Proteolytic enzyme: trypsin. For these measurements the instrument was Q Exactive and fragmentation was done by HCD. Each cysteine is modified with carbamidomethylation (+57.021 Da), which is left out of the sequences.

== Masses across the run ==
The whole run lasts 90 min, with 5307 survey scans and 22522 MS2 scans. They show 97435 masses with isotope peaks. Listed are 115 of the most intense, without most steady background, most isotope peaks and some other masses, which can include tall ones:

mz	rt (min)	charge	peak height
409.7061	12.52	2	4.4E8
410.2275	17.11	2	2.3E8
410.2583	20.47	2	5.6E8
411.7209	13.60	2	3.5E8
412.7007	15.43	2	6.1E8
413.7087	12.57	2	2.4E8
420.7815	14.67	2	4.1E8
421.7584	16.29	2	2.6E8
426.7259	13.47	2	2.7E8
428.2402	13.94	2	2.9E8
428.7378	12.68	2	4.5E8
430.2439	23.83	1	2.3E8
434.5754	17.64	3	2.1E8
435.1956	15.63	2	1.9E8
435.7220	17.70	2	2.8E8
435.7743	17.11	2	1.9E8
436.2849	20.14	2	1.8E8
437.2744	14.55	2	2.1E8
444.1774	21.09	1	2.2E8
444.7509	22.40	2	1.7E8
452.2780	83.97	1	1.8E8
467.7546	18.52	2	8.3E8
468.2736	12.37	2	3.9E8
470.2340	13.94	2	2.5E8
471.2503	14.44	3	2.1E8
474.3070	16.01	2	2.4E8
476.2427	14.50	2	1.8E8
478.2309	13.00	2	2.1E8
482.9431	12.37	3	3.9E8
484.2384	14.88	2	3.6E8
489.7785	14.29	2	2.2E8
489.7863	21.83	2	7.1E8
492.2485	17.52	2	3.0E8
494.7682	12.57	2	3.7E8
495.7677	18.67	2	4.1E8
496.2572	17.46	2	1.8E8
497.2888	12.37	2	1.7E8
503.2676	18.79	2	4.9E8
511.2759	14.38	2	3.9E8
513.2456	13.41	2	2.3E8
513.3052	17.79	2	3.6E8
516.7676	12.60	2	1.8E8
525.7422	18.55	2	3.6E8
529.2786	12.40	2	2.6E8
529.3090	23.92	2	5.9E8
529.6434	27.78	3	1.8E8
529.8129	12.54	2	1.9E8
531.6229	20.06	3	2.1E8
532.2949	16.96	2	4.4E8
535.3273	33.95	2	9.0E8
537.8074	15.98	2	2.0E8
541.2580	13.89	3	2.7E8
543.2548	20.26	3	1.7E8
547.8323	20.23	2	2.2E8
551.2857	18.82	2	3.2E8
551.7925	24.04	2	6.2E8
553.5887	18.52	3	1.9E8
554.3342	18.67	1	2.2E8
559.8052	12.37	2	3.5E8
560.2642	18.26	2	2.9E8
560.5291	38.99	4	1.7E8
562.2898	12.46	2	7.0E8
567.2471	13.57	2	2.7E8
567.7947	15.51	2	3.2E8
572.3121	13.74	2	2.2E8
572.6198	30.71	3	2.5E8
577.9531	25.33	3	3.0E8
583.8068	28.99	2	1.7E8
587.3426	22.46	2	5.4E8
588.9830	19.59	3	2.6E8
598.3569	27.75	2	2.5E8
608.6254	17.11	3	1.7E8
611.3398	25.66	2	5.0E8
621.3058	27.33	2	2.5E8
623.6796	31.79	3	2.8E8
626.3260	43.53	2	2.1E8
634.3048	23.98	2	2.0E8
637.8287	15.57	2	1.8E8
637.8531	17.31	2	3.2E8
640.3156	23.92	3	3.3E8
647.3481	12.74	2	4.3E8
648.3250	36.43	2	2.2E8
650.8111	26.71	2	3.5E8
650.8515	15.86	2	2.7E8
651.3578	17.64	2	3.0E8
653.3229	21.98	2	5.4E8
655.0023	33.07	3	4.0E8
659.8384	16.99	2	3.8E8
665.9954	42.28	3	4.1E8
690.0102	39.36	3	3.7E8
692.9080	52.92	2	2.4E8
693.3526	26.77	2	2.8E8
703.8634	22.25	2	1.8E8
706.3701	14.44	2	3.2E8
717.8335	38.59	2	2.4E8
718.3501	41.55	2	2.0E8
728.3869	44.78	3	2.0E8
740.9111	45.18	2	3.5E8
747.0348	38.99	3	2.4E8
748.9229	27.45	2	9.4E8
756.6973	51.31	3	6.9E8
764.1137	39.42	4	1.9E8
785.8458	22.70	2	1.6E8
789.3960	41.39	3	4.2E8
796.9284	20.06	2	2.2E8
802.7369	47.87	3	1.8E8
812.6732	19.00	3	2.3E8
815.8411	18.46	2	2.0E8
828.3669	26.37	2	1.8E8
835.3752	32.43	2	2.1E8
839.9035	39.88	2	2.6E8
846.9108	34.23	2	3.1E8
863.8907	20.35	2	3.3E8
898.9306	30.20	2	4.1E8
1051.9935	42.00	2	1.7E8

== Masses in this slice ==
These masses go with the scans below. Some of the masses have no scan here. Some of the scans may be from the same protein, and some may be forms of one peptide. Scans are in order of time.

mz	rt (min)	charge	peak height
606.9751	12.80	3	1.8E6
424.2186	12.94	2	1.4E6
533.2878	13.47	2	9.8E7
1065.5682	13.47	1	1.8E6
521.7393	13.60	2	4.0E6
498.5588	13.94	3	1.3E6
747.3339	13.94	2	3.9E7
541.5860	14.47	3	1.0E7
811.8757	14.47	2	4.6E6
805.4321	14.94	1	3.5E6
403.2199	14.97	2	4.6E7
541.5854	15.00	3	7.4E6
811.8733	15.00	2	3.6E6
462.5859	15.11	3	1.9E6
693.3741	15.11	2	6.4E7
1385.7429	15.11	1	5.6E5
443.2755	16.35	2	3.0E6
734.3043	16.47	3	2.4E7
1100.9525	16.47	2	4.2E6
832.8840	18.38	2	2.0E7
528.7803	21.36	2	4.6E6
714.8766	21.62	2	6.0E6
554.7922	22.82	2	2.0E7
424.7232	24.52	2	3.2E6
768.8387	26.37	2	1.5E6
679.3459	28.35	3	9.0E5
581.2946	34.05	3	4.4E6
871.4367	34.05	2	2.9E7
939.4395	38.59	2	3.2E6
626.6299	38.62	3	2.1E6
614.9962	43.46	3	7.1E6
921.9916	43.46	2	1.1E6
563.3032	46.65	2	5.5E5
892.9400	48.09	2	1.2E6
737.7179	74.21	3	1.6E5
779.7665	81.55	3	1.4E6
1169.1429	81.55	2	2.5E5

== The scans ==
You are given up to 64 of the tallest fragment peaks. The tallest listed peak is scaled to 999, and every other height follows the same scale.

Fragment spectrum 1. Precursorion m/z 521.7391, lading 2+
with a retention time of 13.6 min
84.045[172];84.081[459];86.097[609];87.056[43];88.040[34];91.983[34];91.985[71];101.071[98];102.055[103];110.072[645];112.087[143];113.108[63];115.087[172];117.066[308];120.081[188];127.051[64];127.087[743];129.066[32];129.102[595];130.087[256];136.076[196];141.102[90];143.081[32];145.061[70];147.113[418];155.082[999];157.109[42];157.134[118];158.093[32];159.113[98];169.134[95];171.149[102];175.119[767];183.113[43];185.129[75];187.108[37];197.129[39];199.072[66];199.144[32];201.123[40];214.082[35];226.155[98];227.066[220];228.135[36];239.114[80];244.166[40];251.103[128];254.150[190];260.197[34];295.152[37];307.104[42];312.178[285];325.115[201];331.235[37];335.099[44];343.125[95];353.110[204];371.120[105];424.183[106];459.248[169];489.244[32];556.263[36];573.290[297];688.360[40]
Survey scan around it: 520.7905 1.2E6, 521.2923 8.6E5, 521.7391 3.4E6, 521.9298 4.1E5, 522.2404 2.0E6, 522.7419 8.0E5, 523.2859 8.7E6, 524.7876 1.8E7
Identified fragments: [(175.119, "y1+ +R"), (312.178, "y2+ +H"), (459.248, "y3+ +F"), (573.290, "y4+ +N"), (227.066, "b2+ +[-17.0265]-QD"), (371.120, "b4+ +GS"), (157.109, "y1-H2O+"), (158.093, "y1-NH3+"), (295.152, "y2-NH3+"), (556.263, "y4-NH3+"), (353.110, "b4-H2O+"), (84.045, "a1+"), (199.072, "a2+"), (343.125, "a4+"), (87.056, "imm. N"), (88.040, "imm. D"), (101.071, "imm. Q"), (110.072, "imm. H"), (112.087, "imm. R-NH3"), (120.081, "imm. F")]
First choice: [-17.0265]-QDGSVNFHR
ID confidence: 85%

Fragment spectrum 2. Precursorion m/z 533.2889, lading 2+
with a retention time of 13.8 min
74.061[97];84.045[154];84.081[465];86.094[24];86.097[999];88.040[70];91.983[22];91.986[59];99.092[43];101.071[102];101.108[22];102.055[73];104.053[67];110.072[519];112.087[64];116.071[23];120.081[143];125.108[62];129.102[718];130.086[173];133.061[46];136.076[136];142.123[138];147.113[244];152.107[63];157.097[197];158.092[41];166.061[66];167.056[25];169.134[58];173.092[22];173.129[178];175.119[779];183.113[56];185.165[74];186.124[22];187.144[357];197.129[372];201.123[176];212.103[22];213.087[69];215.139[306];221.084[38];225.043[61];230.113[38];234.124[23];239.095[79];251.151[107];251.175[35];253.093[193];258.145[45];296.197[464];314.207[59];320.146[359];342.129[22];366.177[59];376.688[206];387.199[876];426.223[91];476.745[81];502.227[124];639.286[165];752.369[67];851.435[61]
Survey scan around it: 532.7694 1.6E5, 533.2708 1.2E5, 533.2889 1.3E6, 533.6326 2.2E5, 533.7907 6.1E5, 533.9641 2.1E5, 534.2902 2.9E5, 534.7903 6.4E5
Identified fragments: [(175.119, "y1+ +R"), (387.199, "y3+ +PD"), (502.227, "y4+ +D"), (639.286, "y5+ +H"), (320.146, "y5++"), (752.369, "y6+ +L"), (376.688, "y6++"), (851.435, "y7+ +V"), (426.223, "y7++"), (476.745, "y8++ +T"), (215.139, "b2+ +LT"), (314.207, "b3+ +V"), (158.092, "y1-NH3+"), (197.129, "b2-H2O+"), (296.197, "b3-H2O+"), (187.144, "a2+"), (173.129, "TV-CO internal"), (183.113, "TV-H2O internal"), (201.123, "TV internal"), (213.087, "DP internal"), (251.151, "LH internal"), (253.093, "HD internal"), (366.177, "LHD internal"), (74.061, "imm. T"), (86.097, "imm. L/I"), (88.040, "imm. D"), (110.072, "imm. H"), (112.087, "imm. R-NH3")]
First choice: LTVLHDPDR
ID confidence: 99%

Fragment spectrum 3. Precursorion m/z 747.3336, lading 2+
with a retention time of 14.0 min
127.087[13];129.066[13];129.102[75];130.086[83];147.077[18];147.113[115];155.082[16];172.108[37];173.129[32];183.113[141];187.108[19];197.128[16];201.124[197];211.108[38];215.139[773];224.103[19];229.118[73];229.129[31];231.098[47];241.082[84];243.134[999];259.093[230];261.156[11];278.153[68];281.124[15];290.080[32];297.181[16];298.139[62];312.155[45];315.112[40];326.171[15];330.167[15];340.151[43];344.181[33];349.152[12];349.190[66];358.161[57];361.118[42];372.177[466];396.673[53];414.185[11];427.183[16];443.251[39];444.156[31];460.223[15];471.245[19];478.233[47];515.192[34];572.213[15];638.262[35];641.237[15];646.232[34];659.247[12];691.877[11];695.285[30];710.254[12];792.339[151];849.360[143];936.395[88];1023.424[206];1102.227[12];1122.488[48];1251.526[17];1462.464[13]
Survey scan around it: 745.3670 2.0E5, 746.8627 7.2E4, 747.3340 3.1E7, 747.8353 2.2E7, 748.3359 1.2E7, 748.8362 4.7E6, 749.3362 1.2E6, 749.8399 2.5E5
Identified fragments: [(147.113, "y1+ +K"), (278.153, "y2+ +M"), (349.190, "y3+ +A"), (478.233, "y4+ +E"), (638.262, "y5+ +C"), (695.285, "y6+ +G"), (792.339, "y7+ +P"), (396.673, "y7++"), (849.360, "y8+ +G"), (936.395, "y9+ +S"), (1023.424, "y10+ +S"), (1122.488, "y11+ +V"), (1251.526, "y12+ +E"), (243.134, "b2+ +IE"), (372.177, "b3+ +E"), (471.245, "b4+ +V"), (129.102, "y1-H2O+"), (130.086, "y1-NH3+"), (460.223, "y4-H2O+"), (215.139, "a2+"), (344.181, "a3+"), (443.251, "a4+"), (127.087, "GP-CO internal"), (155.082, "GP internal"), (187.108, "VS internal"), (201.124, "EV-CO internal"), (211.108, "EV-H2O internal"), (229.118, "EV internal"), (231.098, "EE-CO internal"), (241.082, "EE-H2O internal"), (259.093, "EE internal"), (290.080, "CE internal"), (315.112, "PGC internal"), (340.151, "EEV-H2O internal"), (358.161, "EEV internal"), (361.118, "CEA internal"), (444.156, "PGCE internal"), (515.192, "PGCEA internal"), (646.232, "PGCEAM internal")]
First choice: IEEVSSGPGCEAMK
ID confidence: 99%

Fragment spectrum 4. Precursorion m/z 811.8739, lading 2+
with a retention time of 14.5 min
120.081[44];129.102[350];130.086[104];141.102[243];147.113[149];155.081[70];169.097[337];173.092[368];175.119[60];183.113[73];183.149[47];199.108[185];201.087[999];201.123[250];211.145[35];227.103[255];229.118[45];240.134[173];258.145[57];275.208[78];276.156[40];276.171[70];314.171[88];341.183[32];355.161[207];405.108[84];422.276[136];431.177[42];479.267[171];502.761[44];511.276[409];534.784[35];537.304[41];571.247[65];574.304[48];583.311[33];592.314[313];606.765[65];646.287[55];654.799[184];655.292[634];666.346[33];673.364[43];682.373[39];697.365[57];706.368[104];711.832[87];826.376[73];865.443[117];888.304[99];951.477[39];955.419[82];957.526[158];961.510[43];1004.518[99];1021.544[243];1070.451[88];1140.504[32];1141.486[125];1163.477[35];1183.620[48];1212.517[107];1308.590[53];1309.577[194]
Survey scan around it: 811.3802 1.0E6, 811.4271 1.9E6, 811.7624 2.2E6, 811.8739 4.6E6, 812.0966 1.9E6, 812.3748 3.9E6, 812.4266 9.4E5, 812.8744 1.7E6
Identified fragments: [(147.113, "y1+ +K"), (275.208, "y2+ +K"), (422.276, "y3+ +F"), (537.304, "y4+ +D"), (666.346, "y5+ +E"), (826.376, "y6+ +C"), (955.419, "y7+ +Q[+0.9840]"), (1070.451, "y8+ +D"), (1141.486, "y9+ +A"), (571.247, "y9++"), (1212.517, "y10+ +A"), (606.765, "y10++"), (1309.577, "y11+ +P"), (655.292, "y11++"), (711.832, "y12++ +L"), (201.087, "b2+ +AE"), (314.171, "b3+ +L"), (129.102, "y1-H2O+"), (130.086, "y1-NH3+"), (646.287, "y11-H2O++"), (173.092, "a2+"), (141.102, "PA-CO internal"), (169.097, "PA internal"), (183.149, "LP-CO internal"), (211.145, "LP internal"), (240.134, "PAA internal"), (276.171, "FK internal"), (355.161, "PAAD internal"), (405.108, "DQ[+0.9840]C internal"), (120.081, "imm. F")]
First choice: AELPAADQ[+0.9840]CEDFKK
ID confidence: 99%

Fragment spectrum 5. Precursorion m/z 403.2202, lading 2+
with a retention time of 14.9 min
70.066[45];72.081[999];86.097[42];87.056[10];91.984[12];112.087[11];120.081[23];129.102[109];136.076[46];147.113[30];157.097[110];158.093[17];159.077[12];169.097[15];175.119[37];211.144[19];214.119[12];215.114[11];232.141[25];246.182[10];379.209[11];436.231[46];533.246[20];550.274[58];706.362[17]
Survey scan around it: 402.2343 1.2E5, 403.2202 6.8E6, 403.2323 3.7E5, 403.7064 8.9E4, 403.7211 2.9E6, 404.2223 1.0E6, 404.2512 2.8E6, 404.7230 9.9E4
Identified fragments: [(175.119, "y1+ +R"), (232.141, "y2+ +G"), (379.209, "y3+ +F"), (436.231, "y4+ +G"), (550.274, "y5+ +N"), (706.362, "y7+ +GV"), (157.097, "b2+ +VG"), (158.093, "y1-NH3+"), (215.114, "y2-NH3+"), (533.246, "y5-NH3+"), (129.102, "a2+"), (214.119, "VN internal"), (72.081, "imm. V"), (87.056, "imm. N"), (112.087, "imm. R-NH3"), (120.081, "imm. F")]
First choice: VGVNGFGR
ID confidence: 99%

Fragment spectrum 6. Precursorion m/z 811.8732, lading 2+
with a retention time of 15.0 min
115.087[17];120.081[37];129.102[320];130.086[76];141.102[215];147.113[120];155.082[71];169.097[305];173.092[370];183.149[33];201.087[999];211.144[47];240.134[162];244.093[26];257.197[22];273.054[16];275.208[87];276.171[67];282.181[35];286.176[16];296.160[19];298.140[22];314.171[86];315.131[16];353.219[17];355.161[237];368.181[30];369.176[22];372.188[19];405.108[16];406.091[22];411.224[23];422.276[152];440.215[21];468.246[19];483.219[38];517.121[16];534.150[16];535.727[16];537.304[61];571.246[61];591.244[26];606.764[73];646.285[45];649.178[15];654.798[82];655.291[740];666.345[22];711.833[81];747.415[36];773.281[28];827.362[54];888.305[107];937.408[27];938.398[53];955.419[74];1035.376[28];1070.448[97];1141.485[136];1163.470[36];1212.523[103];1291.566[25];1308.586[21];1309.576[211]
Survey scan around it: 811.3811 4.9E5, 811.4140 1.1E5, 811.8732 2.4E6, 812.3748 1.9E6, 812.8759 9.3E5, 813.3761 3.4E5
The same precursor as scan 4. Recurring here: scan 4's y8+, y9+, y9++, y10+, y10++, y11+, y11++ and y12++.
Identified fragments: [(147.113, "y1+ +K"), (275.208, "y2+ +K"), (422.276, "y3+ +F"), (537.304, "y4+ +D"), (666.345, "y5+ +E"), (955.419, "y7+ +Q[+0.9840]C"), (1070.448, "y8+ +D"), (535.727, "y8++"), (1141.485, "y9+ +A"), (571.246, "y9++"), (1212.523, "y10+ +A"), (606.764, "y10++"), (1309.576, "y11+ +P"), (655.291, "y11++"), (711.833, "y12++ +L"), (201.087, "b2+ +AE"), (314.171, "b3+ +L"), (411.224, "b4+ +P"), (129.102, "y1-H2O+"), (130.086, "y1-NH3+"), (257.197, "y2-H2O+"), (937.408, "y7-H2O+"), (938.398, "y7-NH3+"), (1291.566, "y11-H2O+"), (646.285, "y11-H2O++"), (296.160, "b3-H2O+"), (173.092, "a2+"), (286.176, "a3+"), (141.102, "PA-CO internal"), (169.097, "PA internal"), (183.149, "LP-CO internal"), (211.144, "LP internal"), (240.134, "PAA internal"), (276.171, "FK internal"), (282.181, "LPA internal"), (353.219, "LPAA internal"), (355.161, "PAAD internal"), (405.108, "DQ[+0.9840]C internal"), (534.150, "DQ[+0.9840]CE internal"), (120.081, "imm. F")]
First choice: AELPAADQ[+0.9840]CEDFKK
ID confidence: 98%

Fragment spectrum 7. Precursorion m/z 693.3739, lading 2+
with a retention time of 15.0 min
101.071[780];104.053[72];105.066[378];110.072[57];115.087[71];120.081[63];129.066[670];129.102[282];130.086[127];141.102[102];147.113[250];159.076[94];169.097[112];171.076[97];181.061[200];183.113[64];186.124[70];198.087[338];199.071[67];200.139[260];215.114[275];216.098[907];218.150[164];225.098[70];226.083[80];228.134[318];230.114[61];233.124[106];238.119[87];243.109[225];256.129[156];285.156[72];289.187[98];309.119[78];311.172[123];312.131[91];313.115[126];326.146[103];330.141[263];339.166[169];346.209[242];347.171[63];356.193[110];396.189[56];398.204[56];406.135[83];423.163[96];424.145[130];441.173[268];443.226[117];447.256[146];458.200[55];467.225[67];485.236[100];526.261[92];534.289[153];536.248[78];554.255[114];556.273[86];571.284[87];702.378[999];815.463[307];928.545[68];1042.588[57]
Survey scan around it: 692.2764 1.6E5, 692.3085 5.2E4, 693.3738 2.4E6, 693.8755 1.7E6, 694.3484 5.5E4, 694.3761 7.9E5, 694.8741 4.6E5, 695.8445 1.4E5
Identified fragments: [(147.113, "y1+ +K"), (218.150, "y2+ +A"), (289.187, "y3+ +A"), (346.209, "y4+ +G"), (447.256, "y5+ +T"), (534.289, "y6+ +S"), (702.378, "y8+ +PA"), (815.463, "y9+ +I"), (928.545, "y10+ +I"), (1042.588, "y11+ +N"), (129.066, "b2+ +GA"), (216.098, "b3+ +S"), (458.200, "b5+ +QN"), (571.284, "b6+ +I"), (129.102, "y1-H2O+"), (130.086, "y1-NH3+"), (200.139, "y2-H2O+"), (198.087, "b3-H2O+"), (326.146, "b4-H2O+"), (441.173, "b5-NH3+"), (554.255, "b6-NH3+"), (101.071, "a2+"), (141.102, "PA-CO internal"), (159.076, "AS internal"), (169.097, "PA internal"), (215.114, "QN-CO internal"), (228.134, "NI internal"), (230.114, "TGA internal"), (238.119, "PAS-H2O internal"), (243.109, "QN internal"), (256.129, "PAS internal"), (312.131, "SQN-H2O internal"), (330.141, "SQN internal"), (356.193, "QNI internal"), (443.226, "SQNI internal"), (485.236, "PASTGA internal")]
First choice: GASQNIIPASTGAAK
ID confidence: 99%

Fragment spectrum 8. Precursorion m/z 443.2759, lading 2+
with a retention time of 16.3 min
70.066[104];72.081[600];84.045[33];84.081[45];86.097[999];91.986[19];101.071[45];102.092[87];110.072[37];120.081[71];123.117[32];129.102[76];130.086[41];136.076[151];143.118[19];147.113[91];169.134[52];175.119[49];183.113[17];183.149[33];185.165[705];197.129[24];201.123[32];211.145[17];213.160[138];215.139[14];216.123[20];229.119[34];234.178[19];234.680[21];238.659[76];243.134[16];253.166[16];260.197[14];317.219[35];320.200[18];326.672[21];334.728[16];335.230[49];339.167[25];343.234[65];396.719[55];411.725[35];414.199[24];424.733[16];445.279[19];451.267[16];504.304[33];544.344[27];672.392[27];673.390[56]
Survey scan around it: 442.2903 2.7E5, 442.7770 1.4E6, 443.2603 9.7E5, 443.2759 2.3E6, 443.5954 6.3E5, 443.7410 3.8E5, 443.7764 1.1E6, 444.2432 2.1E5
Identified fragments: [(147.113, "y1+ +K"), (260.197, "y2+ +I"), (317.219, "y3+ +G"), (445.279, "y4+ +Q"), (544.344, "y5+ +V"), (673.390, "y6+ +E"), (213.160, "b2+ +VI"), (129.102, "y1-H2O+"), (130.086, "y1-NH3+"), (185.165, "a2+"), (201.123, "EV-CO internal"), (215.139, "IE-CO internal"), (229.119, "EV internal"), (243.134, "IE internal"), (414.199, "EVQG internal"), (72.081, "imm. V"), (84.045, "imm. E-H2O"), (84.081, "imm. K-NH3"), (86.097, "imm. L/I"), (101.071, "imm. Q")]
First choice: VIEVQGIK
ID confidence: 90%

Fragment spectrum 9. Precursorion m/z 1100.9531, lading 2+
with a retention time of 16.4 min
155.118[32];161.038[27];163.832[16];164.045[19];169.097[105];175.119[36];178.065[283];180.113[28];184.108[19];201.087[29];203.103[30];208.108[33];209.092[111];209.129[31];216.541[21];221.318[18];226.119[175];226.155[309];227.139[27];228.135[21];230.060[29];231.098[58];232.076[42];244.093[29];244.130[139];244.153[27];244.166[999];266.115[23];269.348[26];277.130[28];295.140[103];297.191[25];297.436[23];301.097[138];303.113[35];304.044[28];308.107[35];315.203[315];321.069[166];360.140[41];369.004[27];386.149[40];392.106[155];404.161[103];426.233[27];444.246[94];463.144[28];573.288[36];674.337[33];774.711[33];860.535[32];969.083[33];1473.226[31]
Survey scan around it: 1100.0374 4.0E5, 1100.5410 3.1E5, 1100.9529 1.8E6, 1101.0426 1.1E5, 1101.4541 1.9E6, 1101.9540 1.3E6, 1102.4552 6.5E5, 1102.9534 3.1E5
Identified fragments: [(244.166, "y2+ +PK"), (315.203, "y3+ +A"), (444.246, "y4+ +E"), (573.288, "y5+ +E"), (674.337, "y6+ +T"), (244.130, "b2+ +DK"), (404.161, "b3+ +C"), (226.155, "y2-H2O+"), (227.139, "y2-NH3+"), (297.191, "y3-H2O+"), (426.233, "y4-H2O+"), (226.119, "b2-H2O+"), (386.149, "b3-H2O+"), (169.097, "AP internal"), (201.087, "AE internal"), (203.103, "TE-CO internal"), (231.098, "TE internal"), (232.076, "CA internal"), (244.093, "DQ internal"), (303.113, "CAA internal"), (308.107, "CF internal"), (321.069, "CC internal"), (360.140, "TEE internal"), (392.106, "CCA internal"), (463.144, "CCAA internal")]
First choice: DKCCAAEDQAACFTEEAPK
ID confidence: 90%

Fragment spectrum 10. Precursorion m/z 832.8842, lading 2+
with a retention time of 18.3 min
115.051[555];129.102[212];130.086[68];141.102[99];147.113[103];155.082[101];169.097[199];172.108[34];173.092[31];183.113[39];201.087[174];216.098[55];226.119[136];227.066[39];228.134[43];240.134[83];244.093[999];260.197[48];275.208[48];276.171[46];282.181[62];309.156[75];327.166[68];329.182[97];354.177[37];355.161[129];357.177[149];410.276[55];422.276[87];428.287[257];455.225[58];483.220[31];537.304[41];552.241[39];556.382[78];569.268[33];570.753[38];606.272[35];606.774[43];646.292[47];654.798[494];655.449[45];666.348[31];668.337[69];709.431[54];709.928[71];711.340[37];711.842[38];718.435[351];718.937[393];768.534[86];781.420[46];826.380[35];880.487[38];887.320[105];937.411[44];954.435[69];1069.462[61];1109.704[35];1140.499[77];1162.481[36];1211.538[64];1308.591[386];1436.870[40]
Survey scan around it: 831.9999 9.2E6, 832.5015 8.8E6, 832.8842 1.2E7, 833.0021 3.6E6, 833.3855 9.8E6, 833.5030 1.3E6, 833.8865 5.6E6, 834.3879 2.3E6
Against scan 4, this peptide measures about 42.02 Da heavier. The peaks in common include scan 4's y1+, y2+, y3+, y4+, y5+ and y6+.
Identified fragments: [(147.113, "y1+ +K"), (275.208, "y2+ +K"), (422.276, "y3+ +F"), (537.304, "y4+ +D"), (666.348, "y5+ +E"), (826.380, "y6+ +C"), (954.435, "y7+ +Q"), (1069.462, "y8+ +D"), (1140.499, "y9+ +A"), (570.753, "y9++"), (1211.538, "y10+ +A"), (606.272, "y10++"), (1308.591, "y11+ +P"), (654.798, "y11++"), (115.051, "b1+ +[+43.0058]-A"), (244.093, "b2+ +E"), (357.177, "b3+ +L"), (129.102, "y1-H2O+"), (130.086, "y1-NH3+"), (937.411, "y7-NH3+"), (216.098, "a2+"), (329.182, "a3+"), (141.102, "PA-CO internal"), (169.097, "PA internal"), (240.134, "PAA internal"), (276.171, "FK internal"), (282.181, "LPA internal"), (355.161, "PAAD internal"), (483.220, "PAADQ internal"), (606.774, "y10++ isotope")]
First choice: [+43.0058]-AELPAADQCEDFKK
ID confidence: 80%

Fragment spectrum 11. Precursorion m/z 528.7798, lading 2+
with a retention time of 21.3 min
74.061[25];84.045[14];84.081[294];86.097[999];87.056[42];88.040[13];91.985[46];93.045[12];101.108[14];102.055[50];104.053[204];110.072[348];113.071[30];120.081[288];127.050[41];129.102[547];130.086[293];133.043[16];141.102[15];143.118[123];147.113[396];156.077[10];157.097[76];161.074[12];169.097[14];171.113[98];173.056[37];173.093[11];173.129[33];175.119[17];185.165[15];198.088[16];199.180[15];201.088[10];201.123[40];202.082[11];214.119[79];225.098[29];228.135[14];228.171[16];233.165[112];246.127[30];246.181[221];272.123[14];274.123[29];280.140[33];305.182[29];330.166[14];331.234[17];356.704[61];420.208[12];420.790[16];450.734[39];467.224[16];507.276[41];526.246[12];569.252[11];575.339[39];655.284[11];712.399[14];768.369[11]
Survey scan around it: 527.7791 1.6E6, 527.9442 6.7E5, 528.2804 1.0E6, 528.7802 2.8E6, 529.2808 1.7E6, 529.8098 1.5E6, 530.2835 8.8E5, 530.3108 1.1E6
Identified fragments: [(147.113, "y1+ +K"), (246.181, "y2+ +V"), (575.339, "y5+ +SIE"), (712.399, "y6+ +H"), (356.704, "y6++"), (450.734, "y8++ +GM"), (157.097, "b1+ +[+43.0058]-L"), (214.119, "b2+ +G"), (569.252, "b5+ +MHS"), (130.086, "y1-NH3+"), (228.171, "y2-H2O+"), (129.102, "a1+"), (173.129, "SI-CO internal"), (201.123, "SI internal"), (225.098, "HS internal"), (330.166, "SIE internal"), (467.224, "HSIE internal"), (84.045, "imm. E-H2O"), (84.081, "imm. K-NH3"), (86.097, "imm. L/I"), (101.108, "imm. K"), (102.055, "imm. E"), (104.053, "imm. M"), (110.072, "imm. H")]
First choice: [+43.0058]-LGMHSIEVK
ID confidence: 90%

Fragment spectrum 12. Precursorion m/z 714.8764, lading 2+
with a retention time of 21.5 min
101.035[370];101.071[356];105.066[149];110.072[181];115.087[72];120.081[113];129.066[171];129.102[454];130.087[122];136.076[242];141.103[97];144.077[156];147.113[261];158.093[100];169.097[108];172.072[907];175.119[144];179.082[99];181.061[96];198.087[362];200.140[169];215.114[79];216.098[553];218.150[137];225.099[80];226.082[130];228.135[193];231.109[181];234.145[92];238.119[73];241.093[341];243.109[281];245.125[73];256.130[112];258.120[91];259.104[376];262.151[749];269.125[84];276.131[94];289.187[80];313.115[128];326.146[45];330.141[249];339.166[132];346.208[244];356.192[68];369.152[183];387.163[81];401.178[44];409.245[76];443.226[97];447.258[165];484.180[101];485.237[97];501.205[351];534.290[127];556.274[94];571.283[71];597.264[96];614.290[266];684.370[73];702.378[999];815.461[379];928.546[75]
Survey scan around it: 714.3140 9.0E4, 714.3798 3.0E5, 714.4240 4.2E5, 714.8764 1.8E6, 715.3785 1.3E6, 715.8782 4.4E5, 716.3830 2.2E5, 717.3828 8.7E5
Against scan 7, the neutral mass is about 43.00 Da heavier. Shared peaks include scan 7's y2+, y3+, y4+, y5+, y6+, y8+, y9+ and y10+. Shifted by that mass: scan 7's b2+ to 172.072, b3+ to 259.104, b5+ to 501.205, b6+ to 614.290.
Identified fragments: [(147.113, "y1+ +K"), (218.150, "y2+ +A"), (289.187, "y3+ +A"), (346.208, "y4+ +G"), (447.258, "y5+ +T"), (534.290, "y6+ +S"), (702.378, "y8+ +PA"), (815.461, "y9+ +I"), (928.546, "y10+ +I"), (101.035, "b1+ +[+43.0058]-G"), (172.072, "b2+ +A"), (259.104, "b3+ +S"), (387.163, "b4+ +Q"), (501.205, "b5+ +N"), (614.290, "b6+ +I"), (129.102, "y1-H2O+"), (130.087, "y1-NH3+"), (200.140, "y2-H2O+"), (684.370, "y8-H2O+"), (241.093, "b3-H2O+"), (369.152, "b4-H2O+"), (484.180, "b5-NH3+"), (597.264, "b6-NH3+"), (144.077, "a2+"), (231.109, "a3+"), (129.066, "GA internal"), (141.103, "PA-CO internal"), (169.097, "PA internal"), (198.087, "SQ-H2O internal"), (215.114, "QN-CO internal"), (216.098, "SQ internal"), (228.135, "NI internal"), (238.119, "PAS-H2O internal"), (243.109, "QN internal"), (256.130, "PAS internal"), (330.141, "SQN internal"), (356.192, "QNI internal"), (401.178, "ASQN internal"), (443.226, "SQNI internal"), (485.237, "PASTGA internal"), (101.071, "imm. Q")]
First choice: [+43.0058]-GASQNIIPASTGAAK
ID confidence: 85%

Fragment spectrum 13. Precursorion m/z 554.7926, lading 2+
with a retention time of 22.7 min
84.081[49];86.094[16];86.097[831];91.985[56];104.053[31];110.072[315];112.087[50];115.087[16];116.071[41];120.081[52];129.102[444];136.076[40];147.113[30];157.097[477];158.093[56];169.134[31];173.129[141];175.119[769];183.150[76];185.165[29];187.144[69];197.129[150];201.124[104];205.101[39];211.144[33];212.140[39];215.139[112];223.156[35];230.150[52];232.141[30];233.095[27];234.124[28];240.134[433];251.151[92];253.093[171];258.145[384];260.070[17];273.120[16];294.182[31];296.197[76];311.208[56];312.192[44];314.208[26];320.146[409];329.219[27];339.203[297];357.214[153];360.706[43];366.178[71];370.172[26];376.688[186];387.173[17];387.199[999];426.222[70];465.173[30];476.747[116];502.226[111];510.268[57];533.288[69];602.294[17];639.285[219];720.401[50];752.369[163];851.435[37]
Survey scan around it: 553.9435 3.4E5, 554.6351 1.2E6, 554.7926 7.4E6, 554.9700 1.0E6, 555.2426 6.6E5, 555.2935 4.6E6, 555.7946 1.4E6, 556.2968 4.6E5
Against scan 2, this peptide measures about 43.01 Da heavier. The peaks in common include scan 2's y4+, y5+, y5++, y6+, y6++, y7+, y7++ and y8++. Moved by the same mass: scan 2's b2+ to 258.145, b3+ to 357.214.
Identified fragments: [(175.119, "y1+ +R"), (387.199, "y3+ +PD"), (502.226, "y4+ +D"), (639.285, "y5+ +H"), (320.146, "y5++"), (752.369, "y6+ +L"), (376.688, "y6++"), (851.435, "y7+ +V"), (426.222, "y7++"), (476.747, "y8++ +T"), (157.097, "b1+ +[+43.0058]-L"), (258.145, "b2+ +T"), (357.214, "b3+ +V"), (158.093, "y1-NH3+"), (273.120, "y2-NH3+"), (370.172, "y3-NH3+"), (240.134, "b2-H2O+"), (339.203, "b3-H2O+"), (129.102, "a1+"), (230.150, "a2+"), (329.219, "a3+"), (173.129, "TV-CO internal"), (201.124, "TV internal"), (223.156, "LH-CO internal"), (251.151, "LH internal"), (253.093, "HD internal"), (296.197, "TVL-H2O internal"), (314.208, "TVL internal"), (366.178, "LHD internal"), (465.173, "HDPD internal"), (86.097, "imm. L/I"), (110.072, "imm. H"), (112.087, "imm. R-NH3")]
First choice: [+43.0058]-LTVLHDPDR
ID confidence: 90%

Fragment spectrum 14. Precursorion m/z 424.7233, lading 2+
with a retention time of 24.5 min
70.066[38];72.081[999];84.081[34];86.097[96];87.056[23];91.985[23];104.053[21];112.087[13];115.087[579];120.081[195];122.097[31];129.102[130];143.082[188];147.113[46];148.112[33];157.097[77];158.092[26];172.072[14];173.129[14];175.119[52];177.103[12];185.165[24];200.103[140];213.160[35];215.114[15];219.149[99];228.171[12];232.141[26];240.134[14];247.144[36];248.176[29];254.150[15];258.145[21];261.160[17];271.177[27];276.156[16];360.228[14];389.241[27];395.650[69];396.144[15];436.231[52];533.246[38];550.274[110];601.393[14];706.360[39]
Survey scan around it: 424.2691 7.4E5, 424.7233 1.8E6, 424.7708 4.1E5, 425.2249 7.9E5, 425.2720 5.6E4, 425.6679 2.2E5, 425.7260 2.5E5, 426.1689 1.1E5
Against scan 5, the neutral mass is about 43.01 Da heavier. Recurring here: that scan's y1+, y2+, y4+, y5+ and y7+. Shifted by that mass: that scan's b2+ to 200.103.
Identified fragments: [(175.119, "y1+ +R"), (232.141, "y2+ +G"), (436.231, "y4+ +GF"), (550.274, "y5+ +N"), (706.360, "y7+ +GV"), (143.082, "b1+ +[+43.0058]-V"), (200.103, "b2+ +G"), (158.092, "y1-NH3+"), (215.114, "y2-NH3+"), (533.246, "y5-NH3+"), (115.087, "a1+"), (271.177, "a3+"), (129.102, "GV-CO internal"), (157.097, "GV internal"), (172.072, "NG internal"), (72.081, "imm. V"), (87.056, "imm. N"), (112.087, "imm. R-NH3"), (120.081, "imm. F")]
First choice: [+43.0058]-VGVNGFGR
ID confidence: 90%

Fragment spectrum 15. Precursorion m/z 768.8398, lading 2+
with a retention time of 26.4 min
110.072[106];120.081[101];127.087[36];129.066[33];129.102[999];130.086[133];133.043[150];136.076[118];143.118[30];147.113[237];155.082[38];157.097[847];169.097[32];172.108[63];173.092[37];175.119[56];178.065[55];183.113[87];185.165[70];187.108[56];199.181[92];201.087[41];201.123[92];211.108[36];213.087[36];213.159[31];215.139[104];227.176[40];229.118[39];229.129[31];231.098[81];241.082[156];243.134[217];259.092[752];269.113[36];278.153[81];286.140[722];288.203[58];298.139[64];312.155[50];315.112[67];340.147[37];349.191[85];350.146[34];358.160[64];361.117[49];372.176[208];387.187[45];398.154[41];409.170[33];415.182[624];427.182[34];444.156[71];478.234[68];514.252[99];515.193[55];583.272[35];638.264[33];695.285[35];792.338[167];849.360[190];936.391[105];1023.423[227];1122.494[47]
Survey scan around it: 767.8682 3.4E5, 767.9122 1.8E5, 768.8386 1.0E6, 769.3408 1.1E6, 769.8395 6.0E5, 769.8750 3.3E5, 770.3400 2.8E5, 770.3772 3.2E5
Against scan 3, the neutral mass is about 43.01 Da heavier. Recurring here: that scan's y4+, y5+, y6+, y7+, y8+, y9+, y10+ and y11+. Moved by the same mass: that scan's b2+ to 286.140, b3+ to 415.182, b4+ to 514.252.
Identified fragments: [(147.113, "y1+ +K"), (278.153, "y2+ +M"), (349.191, "y3+ +A"), (478.234, "y4+ +E"), (638.264, "y5+ +C"), (695.285, "y6+ +G"), (792.338, "y7+ +P"), (849.360, "y8+ +G"), (936.391, "y9+ +S"), (1023.423, "y10+ +S"), (1122.494, "y11+ +V"), (157.097, "b1+ +[+43.0058]-I"), (286.140, "b2+ +E"), (415.182, "b3+ +E"), (514.252, "b4+ +V"), (130.086, "y1-NH3+"), (583.272, "b5-H2O+"), (129.102, "a1+"), (387.187, "a3+"), (127.087, "GP-CO internal"), (155.082, "GP internal"), (169.097, "VS-H2O internal"), (173.092, "EA-CO internal"), (187.108, "VS internal"), (201.087, "EA internal"), (201.123, "EV-CO internal"), (211.108, "EV-H2O internal"), (229.118, "EV internal"), (231.098, "EE-CO internal"), (241.082, "EE-H2O internal"), (259.092, "EE internal"), (315.112, "PGC internal"), (340.147, "EEV-H2O internal"), (358.160, "EEV internal"), (361.117, "CEA internal"), (444.156, "PGCE internal"), (515.193, "PGCEA internal"), (133.043, "imm. C(cam)")]
First choice: [+43.0058]-IEEVSSGPGCEAMK
ID confidence: 90%

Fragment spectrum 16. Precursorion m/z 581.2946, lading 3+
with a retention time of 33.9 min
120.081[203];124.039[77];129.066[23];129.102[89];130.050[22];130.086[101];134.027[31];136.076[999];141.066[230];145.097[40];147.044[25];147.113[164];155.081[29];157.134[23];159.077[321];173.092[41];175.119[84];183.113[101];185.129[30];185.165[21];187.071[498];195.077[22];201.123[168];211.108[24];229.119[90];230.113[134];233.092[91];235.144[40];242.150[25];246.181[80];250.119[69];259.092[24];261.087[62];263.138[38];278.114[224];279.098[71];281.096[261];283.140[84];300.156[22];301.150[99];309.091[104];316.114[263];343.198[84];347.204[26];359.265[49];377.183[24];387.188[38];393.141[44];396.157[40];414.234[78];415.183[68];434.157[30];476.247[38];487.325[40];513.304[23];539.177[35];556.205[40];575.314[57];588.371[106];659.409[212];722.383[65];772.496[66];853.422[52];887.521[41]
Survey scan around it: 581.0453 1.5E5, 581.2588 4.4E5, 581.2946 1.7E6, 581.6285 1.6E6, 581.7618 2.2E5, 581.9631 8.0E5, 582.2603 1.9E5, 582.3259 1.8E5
Identified fragments: [(147.113, "y1+ +K"), (246.181, "y2+ +V"), (359.265, "y3+ +L"), (487.325, "y4+ +Q"), (588.371, "y5+ +T"), (659.409, "y6+ +A"), (772.496, "y7+ +I"), (887.521, "y8+ +D"), (187.071, "b2+ +GE"), (316.114, "b3+ +E"), (415.183, "b4+ +V"), (129.102, "y1-H2O+"), (130.086, "y1-NH3+"), (159.077, "a2+"), (387.188, "a4+"), (145.097, "AT-CO internal"), (155.081, "AT-H2O internal"), (157.134, "IA-CO internal"), (173.092, "AT internal"), (185.129, "IA internal"), (201.123, "EV-CO internal"), (211.108, "EV-H2O internal"), (229.119, "EV internal"), (230.113, "TQ internal"), (235.144, "VY-CO internal"), (242.150, "QL internal"), (250.119, "YN-CO internal"), (259.092, "EE internal"), (263.138, "VY internal"), (278.114, "YN internal"), (279.098, "YD internal"), (283.140, "ATQ-H2O internal"), (300.156, "DIA internal"), (301.150, "ATQ internal"), (343.198, "TQL internal"), (377.183, "VYN internal"), (393.141, "NYD internal"), (414.234, "IATQ internal"), (556.205, "YNYD internal"), (136.076, "imm. Y")]
First choice: GEEVYNYDIATQLVK
ID confidence: 99%

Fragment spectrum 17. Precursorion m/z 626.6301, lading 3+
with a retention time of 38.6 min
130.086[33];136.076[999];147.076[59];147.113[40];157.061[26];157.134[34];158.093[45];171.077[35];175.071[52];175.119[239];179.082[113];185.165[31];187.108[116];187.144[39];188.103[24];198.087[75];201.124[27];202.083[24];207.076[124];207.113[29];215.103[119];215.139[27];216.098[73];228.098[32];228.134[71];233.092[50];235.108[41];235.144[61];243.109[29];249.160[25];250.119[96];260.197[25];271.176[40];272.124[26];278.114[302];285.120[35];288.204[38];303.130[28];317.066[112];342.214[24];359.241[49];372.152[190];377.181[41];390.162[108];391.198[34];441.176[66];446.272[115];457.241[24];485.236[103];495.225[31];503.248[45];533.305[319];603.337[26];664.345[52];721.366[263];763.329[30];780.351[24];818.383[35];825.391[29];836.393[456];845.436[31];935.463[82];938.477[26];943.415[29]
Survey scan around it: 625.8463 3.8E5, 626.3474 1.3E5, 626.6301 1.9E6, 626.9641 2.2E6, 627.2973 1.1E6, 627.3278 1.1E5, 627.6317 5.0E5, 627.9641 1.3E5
Identified fragments: [(175.119, "y1+ +R"), (288.204, "y2+ +L"), (359.241, "y3+ +A"), (446.272, "y4+ +S"), (533.305, "y5+ +S"), (664.345, "y6+ +M"), (721.366, "y7+ +G"), (836.393, "y8+ +D"), (935.463, "y9+ +V"), (175.071, "b2+ +SS"), (390.162, "b4+ +NT"), (503.248, "b5+ +I"), (780.351, "b7+ +YN"), (943.415, "b8+ +Y"), (158.093, "y1-NH3+"), (271.176, "y2-NH3+"), (342.214, "y3-NH3+"), (818.383, "y8-H2O+"), (157.061, "b2-H2O+"), (372.152, "b4-H2O+"), (485.236, "b5-H2O+"), (763.329, "b7-NH3+"), (147.076, "a2+"), (187.108, "VD-CO internal"), (187.144, "TI-CO internal"), (188.103, "NT-CO internal"), (198.087, "NT-H2O internal"), (202.083, "SN internal"), (215.103, "VD internal"), (215.139, "TI internal"), (216.098, "NT internal"), (250.119, "YN-CO internal"), (272.124, "VDG internal"), (278.114, "YN internal"), (285.120, "SNT-H2O internal"), (303.130, "SNT internal"), (377.181, "NYV internal"), (391.198, "IYN internal"), (441.176, "YNY internal"), (136.076, "imm. Y")]
First choice: SSNTIYNYVDGMSSALR
ID confidence: 99%

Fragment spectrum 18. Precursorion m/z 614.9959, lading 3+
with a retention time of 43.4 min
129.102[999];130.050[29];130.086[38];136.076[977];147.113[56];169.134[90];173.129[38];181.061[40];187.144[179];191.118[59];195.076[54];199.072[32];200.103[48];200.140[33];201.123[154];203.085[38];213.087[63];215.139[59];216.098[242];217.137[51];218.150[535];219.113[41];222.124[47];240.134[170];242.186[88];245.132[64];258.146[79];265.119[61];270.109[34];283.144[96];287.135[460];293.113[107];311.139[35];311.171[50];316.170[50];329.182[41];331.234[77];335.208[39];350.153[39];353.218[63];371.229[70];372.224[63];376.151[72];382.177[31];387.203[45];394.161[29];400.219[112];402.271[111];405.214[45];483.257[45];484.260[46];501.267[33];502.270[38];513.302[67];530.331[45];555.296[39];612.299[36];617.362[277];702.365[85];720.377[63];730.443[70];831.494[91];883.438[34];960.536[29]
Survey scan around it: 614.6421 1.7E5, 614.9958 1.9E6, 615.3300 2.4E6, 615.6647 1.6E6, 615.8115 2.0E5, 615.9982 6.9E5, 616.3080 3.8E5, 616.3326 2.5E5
Identified fragments: [(218.150, "y2+ +KA"), (331.234, "y3+ +I"), (402.271, "y4+ +A"), (530.331, "y5+ +Q"), (617.362, "y6+ +S"), (730.443, "y7+ +I"), (831.494, "y8+ +T"), (960.536, "y9+ +E"), (258.146, "b2+ +EK"), (371.229, "b3+ +L"), (502.270, "b4+ +M"), (720.377, "b6+ +AF"), (883.438, "b7+ +Y"), (200.140, "y2-H2O+"), (201.123, "y2-NH3+"), (513.302, "y5-NH3+"), (240.134, "b2-H2O+"), (353.218, "b3-H2O+"), (484.260, "b4-H2O+"), (555.296, "b5-H2O+"), (702.365, "b6-H2O+"), (187.144, "TI-CO internal"), (191.118, "AF-CO internal"), (200.103, "QA internal"), (203.085, "MA internal"), (215.139, "TI internal"), (216.098, "SQ internal"), (217.137, "LM-CO internal"), (219.113, "AF internal"), (242.186, "KL internal"), (245.132, "LM internal"), (265.119, "YE-CO internal"), (283.144, "FY-CO internal"), (287.135, "SQA internal"), (293.113, "YE internal"), (311.139, "FY internal"), (311.171, "ISQ-H2O internal"), (316.170, "LMA internal"), (329.182, "ISQ internal"), (350.153, "MAF internal"), (376.151, "YET-H2O internal"), (382.177, "AFY internal"), (394.161, "YET internal"), (400.219, "ISQA internal"), (136.076, "imm. Y")]
First choice: EKLMAFYETISQAIKA
ID confidence: 99%

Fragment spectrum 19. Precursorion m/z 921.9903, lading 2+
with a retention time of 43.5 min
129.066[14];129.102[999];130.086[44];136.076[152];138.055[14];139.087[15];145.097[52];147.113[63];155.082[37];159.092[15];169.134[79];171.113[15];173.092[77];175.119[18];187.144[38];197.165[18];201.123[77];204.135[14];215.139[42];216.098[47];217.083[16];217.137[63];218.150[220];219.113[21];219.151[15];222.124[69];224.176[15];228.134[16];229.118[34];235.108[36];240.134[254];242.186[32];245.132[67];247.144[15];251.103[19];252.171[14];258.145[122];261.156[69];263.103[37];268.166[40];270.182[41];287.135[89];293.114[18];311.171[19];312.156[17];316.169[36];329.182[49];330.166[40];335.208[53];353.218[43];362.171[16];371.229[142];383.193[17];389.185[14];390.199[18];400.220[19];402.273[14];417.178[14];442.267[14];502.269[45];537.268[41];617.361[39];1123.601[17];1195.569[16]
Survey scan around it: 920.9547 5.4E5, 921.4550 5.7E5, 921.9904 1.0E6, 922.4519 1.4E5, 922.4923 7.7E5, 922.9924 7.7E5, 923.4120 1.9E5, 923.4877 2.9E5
The same neutral mass as scan 18, in a different charge state and at about the same time. Shared peaks include that scan's b2+, b3+, b4+, y2+, y4+ and y6+.
Identified fragments: [(218.150, "y2+ +KA"), (402.273, "y4+ +AI"), (617.361, "y6+ +SQ"), (1123.601, "y10+"), (258.145, "b2+ +EK"), (371.229, "b3+ +L"), (502.269, "b4+ +M"), (201.123, "y2-NH3+"), (240.134, "b2-H2O+"), (353.218, "b3-H2O+"), (287.135, "SQA internal"), (311.171, "ISQ-H2O internal"), (316.169, "LMA internal"), (329.182, "ISQ internal"), (400.220, "ISQA internal"), (136.076, "imm. Y")]
First choice: EKLMAFYETISQAIKA
ID confidence: 90%

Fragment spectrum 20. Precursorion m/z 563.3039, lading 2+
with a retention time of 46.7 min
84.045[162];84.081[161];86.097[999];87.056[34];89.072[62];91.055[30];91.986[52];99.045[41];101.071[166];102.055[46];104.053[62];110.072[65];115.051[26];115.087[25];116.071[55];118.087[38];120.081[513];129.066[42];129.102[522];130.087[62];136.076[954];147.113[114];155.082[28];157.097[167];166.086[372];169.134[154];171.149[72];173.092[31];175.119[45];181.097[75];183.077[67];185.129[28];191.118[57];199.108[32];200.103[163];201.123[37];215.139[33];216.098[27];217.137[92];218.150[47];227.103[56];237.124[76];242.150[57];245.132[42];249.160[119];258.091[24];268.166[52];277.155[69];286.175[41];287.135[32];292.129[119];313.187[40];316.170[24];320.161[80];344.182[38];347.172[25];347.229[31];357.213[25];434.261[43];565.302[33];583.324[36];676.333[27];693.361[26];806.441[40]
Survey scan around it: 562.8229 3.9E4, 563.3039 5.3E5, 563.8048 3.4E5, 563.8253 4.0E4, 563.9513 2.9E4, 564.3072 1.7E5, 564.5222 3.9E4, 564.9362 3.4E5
Identified fragments: [(175.119, "y1+ +R"), (434.261, "y3+ +MK"), (565.302, "y4+ +M"), (693.361, "y5+ +Q"), (806.441, "y6+ +L"), (173.092, "b2+ +TA"), (320.161, "b3+ +F"), (676.333, "y5-NH3+"), (155.082, "b2-H2O+"), (84.045, "imm. Q-NH3"), (84.081, "imm. K-NH3"), (86.097, "imm. L/I"), (101.071, "imm. Q"), (104.053, "imm. M"), (120.081, "imm. F")]
First choice: TAFLQMMKR
ID confidence: 50%

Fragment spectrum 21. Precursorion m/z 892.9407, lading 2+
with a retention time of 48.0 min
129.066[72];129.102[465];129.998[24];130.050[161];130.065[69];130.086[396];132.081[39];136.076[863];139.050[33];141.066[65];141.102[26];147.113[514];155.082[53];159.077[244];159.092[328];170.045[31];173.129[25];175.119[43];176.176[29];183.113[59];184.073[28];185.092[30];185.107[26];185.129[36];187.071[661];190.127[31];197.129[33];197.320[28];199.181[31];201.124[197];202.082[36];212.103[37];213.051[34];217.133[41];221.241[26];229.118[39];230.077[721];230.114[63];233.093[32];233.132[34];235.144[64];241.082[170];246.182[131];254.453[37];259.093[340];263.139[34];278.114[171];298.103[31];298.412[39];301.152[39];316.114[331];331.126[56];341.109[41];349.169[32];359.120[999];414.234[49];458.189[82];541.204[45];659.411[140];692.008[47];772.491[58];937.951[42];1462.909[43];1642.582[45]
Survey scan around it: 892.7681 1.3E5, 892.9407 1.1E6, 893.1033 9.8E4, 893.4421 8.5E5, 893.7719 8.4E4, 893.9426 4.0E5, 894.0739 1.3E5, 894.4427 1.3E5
Against scan 16, the neutral mass is about 43.00 Da heavier. Shared peaks include that scan's y1+, y2+, y6+ and y7+. Moved by the same mass: scan 16's b2+ to 230.077, b3+ to 359.120, b4+ to 458.189.
Identified fragments: [(147.113, "y1+ +K"), (246.182, "y2+ +V"), (659.411, "y6+"), (772.491, "y7+ +I"), (230.077, "b2+ +[+43.0058]-GE"), (359.120, "b3+ +E"), (458.189, "b4+ +V"), (129.102, "y1-H2O+"), (130.086, "y1-NH3+"), (341.109, "b3-H2O+"), (202.082, "a2+"), (331.126, "a3+"), (185.129, "IA internal"), (201.124, "EV-CO internal"), (212.103, "TQ-H2O internal"), (229.118, "EV internal"), (230.114, "TQ internal"), (235.144, "VY-CO internal"), (241.082, "EE-H2O internal"), (259.093, "EE internal"), (263.139, "VY internal"), (278.114, "YN internal"), (301.152, "ATQ internal"), (414.234, "IATQ internal"), (136.076, "imm. Y")]
First choice: [+43.0058]-GEEVYNYDIATQLVK
ID confidence: 85%

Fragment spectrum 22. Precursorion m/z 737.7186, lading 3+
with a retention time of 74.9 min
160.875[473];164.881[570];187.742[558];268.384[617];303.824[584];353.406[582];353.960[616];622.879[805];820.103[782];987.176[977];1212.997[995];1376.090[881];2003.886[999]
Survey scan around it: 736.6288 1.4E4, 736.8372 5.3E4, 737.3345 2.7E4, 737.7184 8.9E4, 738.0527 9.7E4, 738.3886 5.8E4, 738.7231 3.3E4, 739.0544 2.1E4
Identified fragments: none made
First choice: no peptide assigned

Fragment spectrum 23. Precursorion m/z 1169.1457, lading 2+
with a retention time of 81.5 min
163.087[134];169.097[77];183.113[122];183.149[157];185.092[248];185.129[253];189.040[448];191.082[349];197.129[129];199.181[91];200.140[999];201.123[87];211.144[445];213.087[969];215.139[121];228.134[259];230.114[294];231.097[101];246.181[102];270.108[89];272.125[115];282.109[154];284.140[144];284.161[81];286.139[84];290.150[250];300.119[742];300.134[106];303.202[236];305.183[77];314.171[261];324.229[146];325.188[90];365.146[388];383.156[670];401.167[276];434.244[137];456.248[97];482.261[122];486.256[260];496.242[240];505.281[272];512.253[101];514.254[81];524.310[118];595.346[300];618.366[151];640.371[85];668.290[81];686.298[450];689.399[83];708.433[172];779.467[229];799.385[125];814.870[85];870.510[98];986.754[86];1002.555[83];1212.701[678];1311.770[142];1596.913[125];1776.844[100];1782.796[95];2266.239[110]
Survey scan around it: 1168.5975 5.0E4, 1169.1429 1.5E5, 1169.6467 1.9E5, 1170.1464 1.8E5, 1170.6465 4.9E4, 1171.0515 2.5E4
Identified fragments: [(246.181, "y2+ +VK"), (303.202, "y3+ +G"), (434.244, "y4+ +M"), (505.281, "y5+ +A"), (618.366, "y6+ +L"), (689.399, "y7+ +A"), (1212.701, "y12+"), (1311.770, "y13+ +V"), (1596.913, "y16+ +GDL"), (228.134, "b2+ +NL"), (325.188, "b3+ +P"), (200.140, "a2+"), (272.125, "AEA internal"), (282.109, "PDS-H2O internal"), (286.139, "LGD internal"), (300.119, "PDS internal"), (314.171, "IAE internal"), (324.229, "PLI internal"), (401.167, "PDST internal"), (514.254, "PDSTL internal"), (524.310, "PLIAE internal"), (595.346, "PLIAEA internal")]
First choice: NLPDSTLGDLVPLIAEALAMGVK
ID confidence: 99%

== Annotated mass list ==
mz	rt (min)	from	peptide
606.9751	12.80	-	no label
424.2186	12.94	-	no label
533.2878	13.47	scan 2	LTVLHDPDR
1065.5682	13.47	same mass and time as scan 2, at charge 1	LTVLHDPDR
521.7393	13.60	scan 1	[-17.0265]-QDGSVNFHR
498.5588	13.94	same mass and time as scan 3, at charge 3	IEEVSSGPGCEAMK
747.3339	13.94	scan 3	IEEVSSGPGCEAMK
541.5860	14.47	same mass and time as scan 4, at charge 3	AELPAADQ[+0.9840]CEDFKK
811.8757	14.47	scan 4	AELPAADQ[+0.9840]CEDFKK
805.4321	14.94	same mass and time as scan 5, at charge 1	VGVNGFGR
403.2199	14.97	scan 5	VGVNGFGR
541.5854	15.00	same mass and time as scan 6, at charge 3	AELPAADQ[+0.9840]CEDFKK
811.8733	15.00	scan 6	AELPAADQ[+0.9840]CEDFKK
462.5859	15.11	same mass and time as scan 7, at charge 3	GASQNIIPASTGAAK
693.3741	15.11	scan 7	GASQNIIPASTGAAK
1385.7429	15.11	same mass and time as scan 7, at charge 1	GASQNIIPASTGAAK
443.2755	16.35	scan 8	VIEVQGIK
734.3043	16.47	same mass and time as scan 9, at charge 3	DKCCAAEDQAACFTEEAPK
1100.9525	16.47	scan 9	DKCCAAEDQAACFTEEAPK
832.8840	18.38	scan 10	[+43.0058]-AELPAADQCEDFKK (uncertain)
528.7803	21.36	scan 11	[+43.0058]-LGMHSIEVK
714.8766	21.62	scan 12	[+43.0058]-GASQNIIPASTGAAK
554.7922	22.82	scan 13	[+43.0058]-LTVLHDPDR
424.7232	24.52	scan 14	[+43.0058]-VGVNGFGR
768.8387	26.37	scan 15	[+43.0058]-IEEVSSGPGCEAMK
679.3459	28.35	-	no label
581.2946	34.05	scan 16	GEEVYNYDIATQLVK
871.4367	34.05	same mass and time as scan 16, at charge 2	GEEVYNYDIATQLVK
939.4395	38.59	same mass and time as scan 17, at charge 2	SSNTIYNYVDGMSSALR
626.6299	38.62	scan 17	SSNTIYNYVDGMSSALR
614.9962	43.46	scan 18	EKLMAFYETISQAIKA
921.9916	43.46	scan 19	EKLMAFYETISQAIKA
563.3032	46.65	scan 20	TAFLQMMKR (only a guess)
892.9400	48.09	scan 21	[+43.0058]-GEEVYNYDIATQLVK
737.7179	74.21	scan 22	no label
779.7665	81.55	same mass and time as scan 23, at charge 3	NLPDSTLGDLVPLIAEALAMGVK
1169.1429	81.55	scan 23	NLPDSTLGDLVPLIAEALAMGVK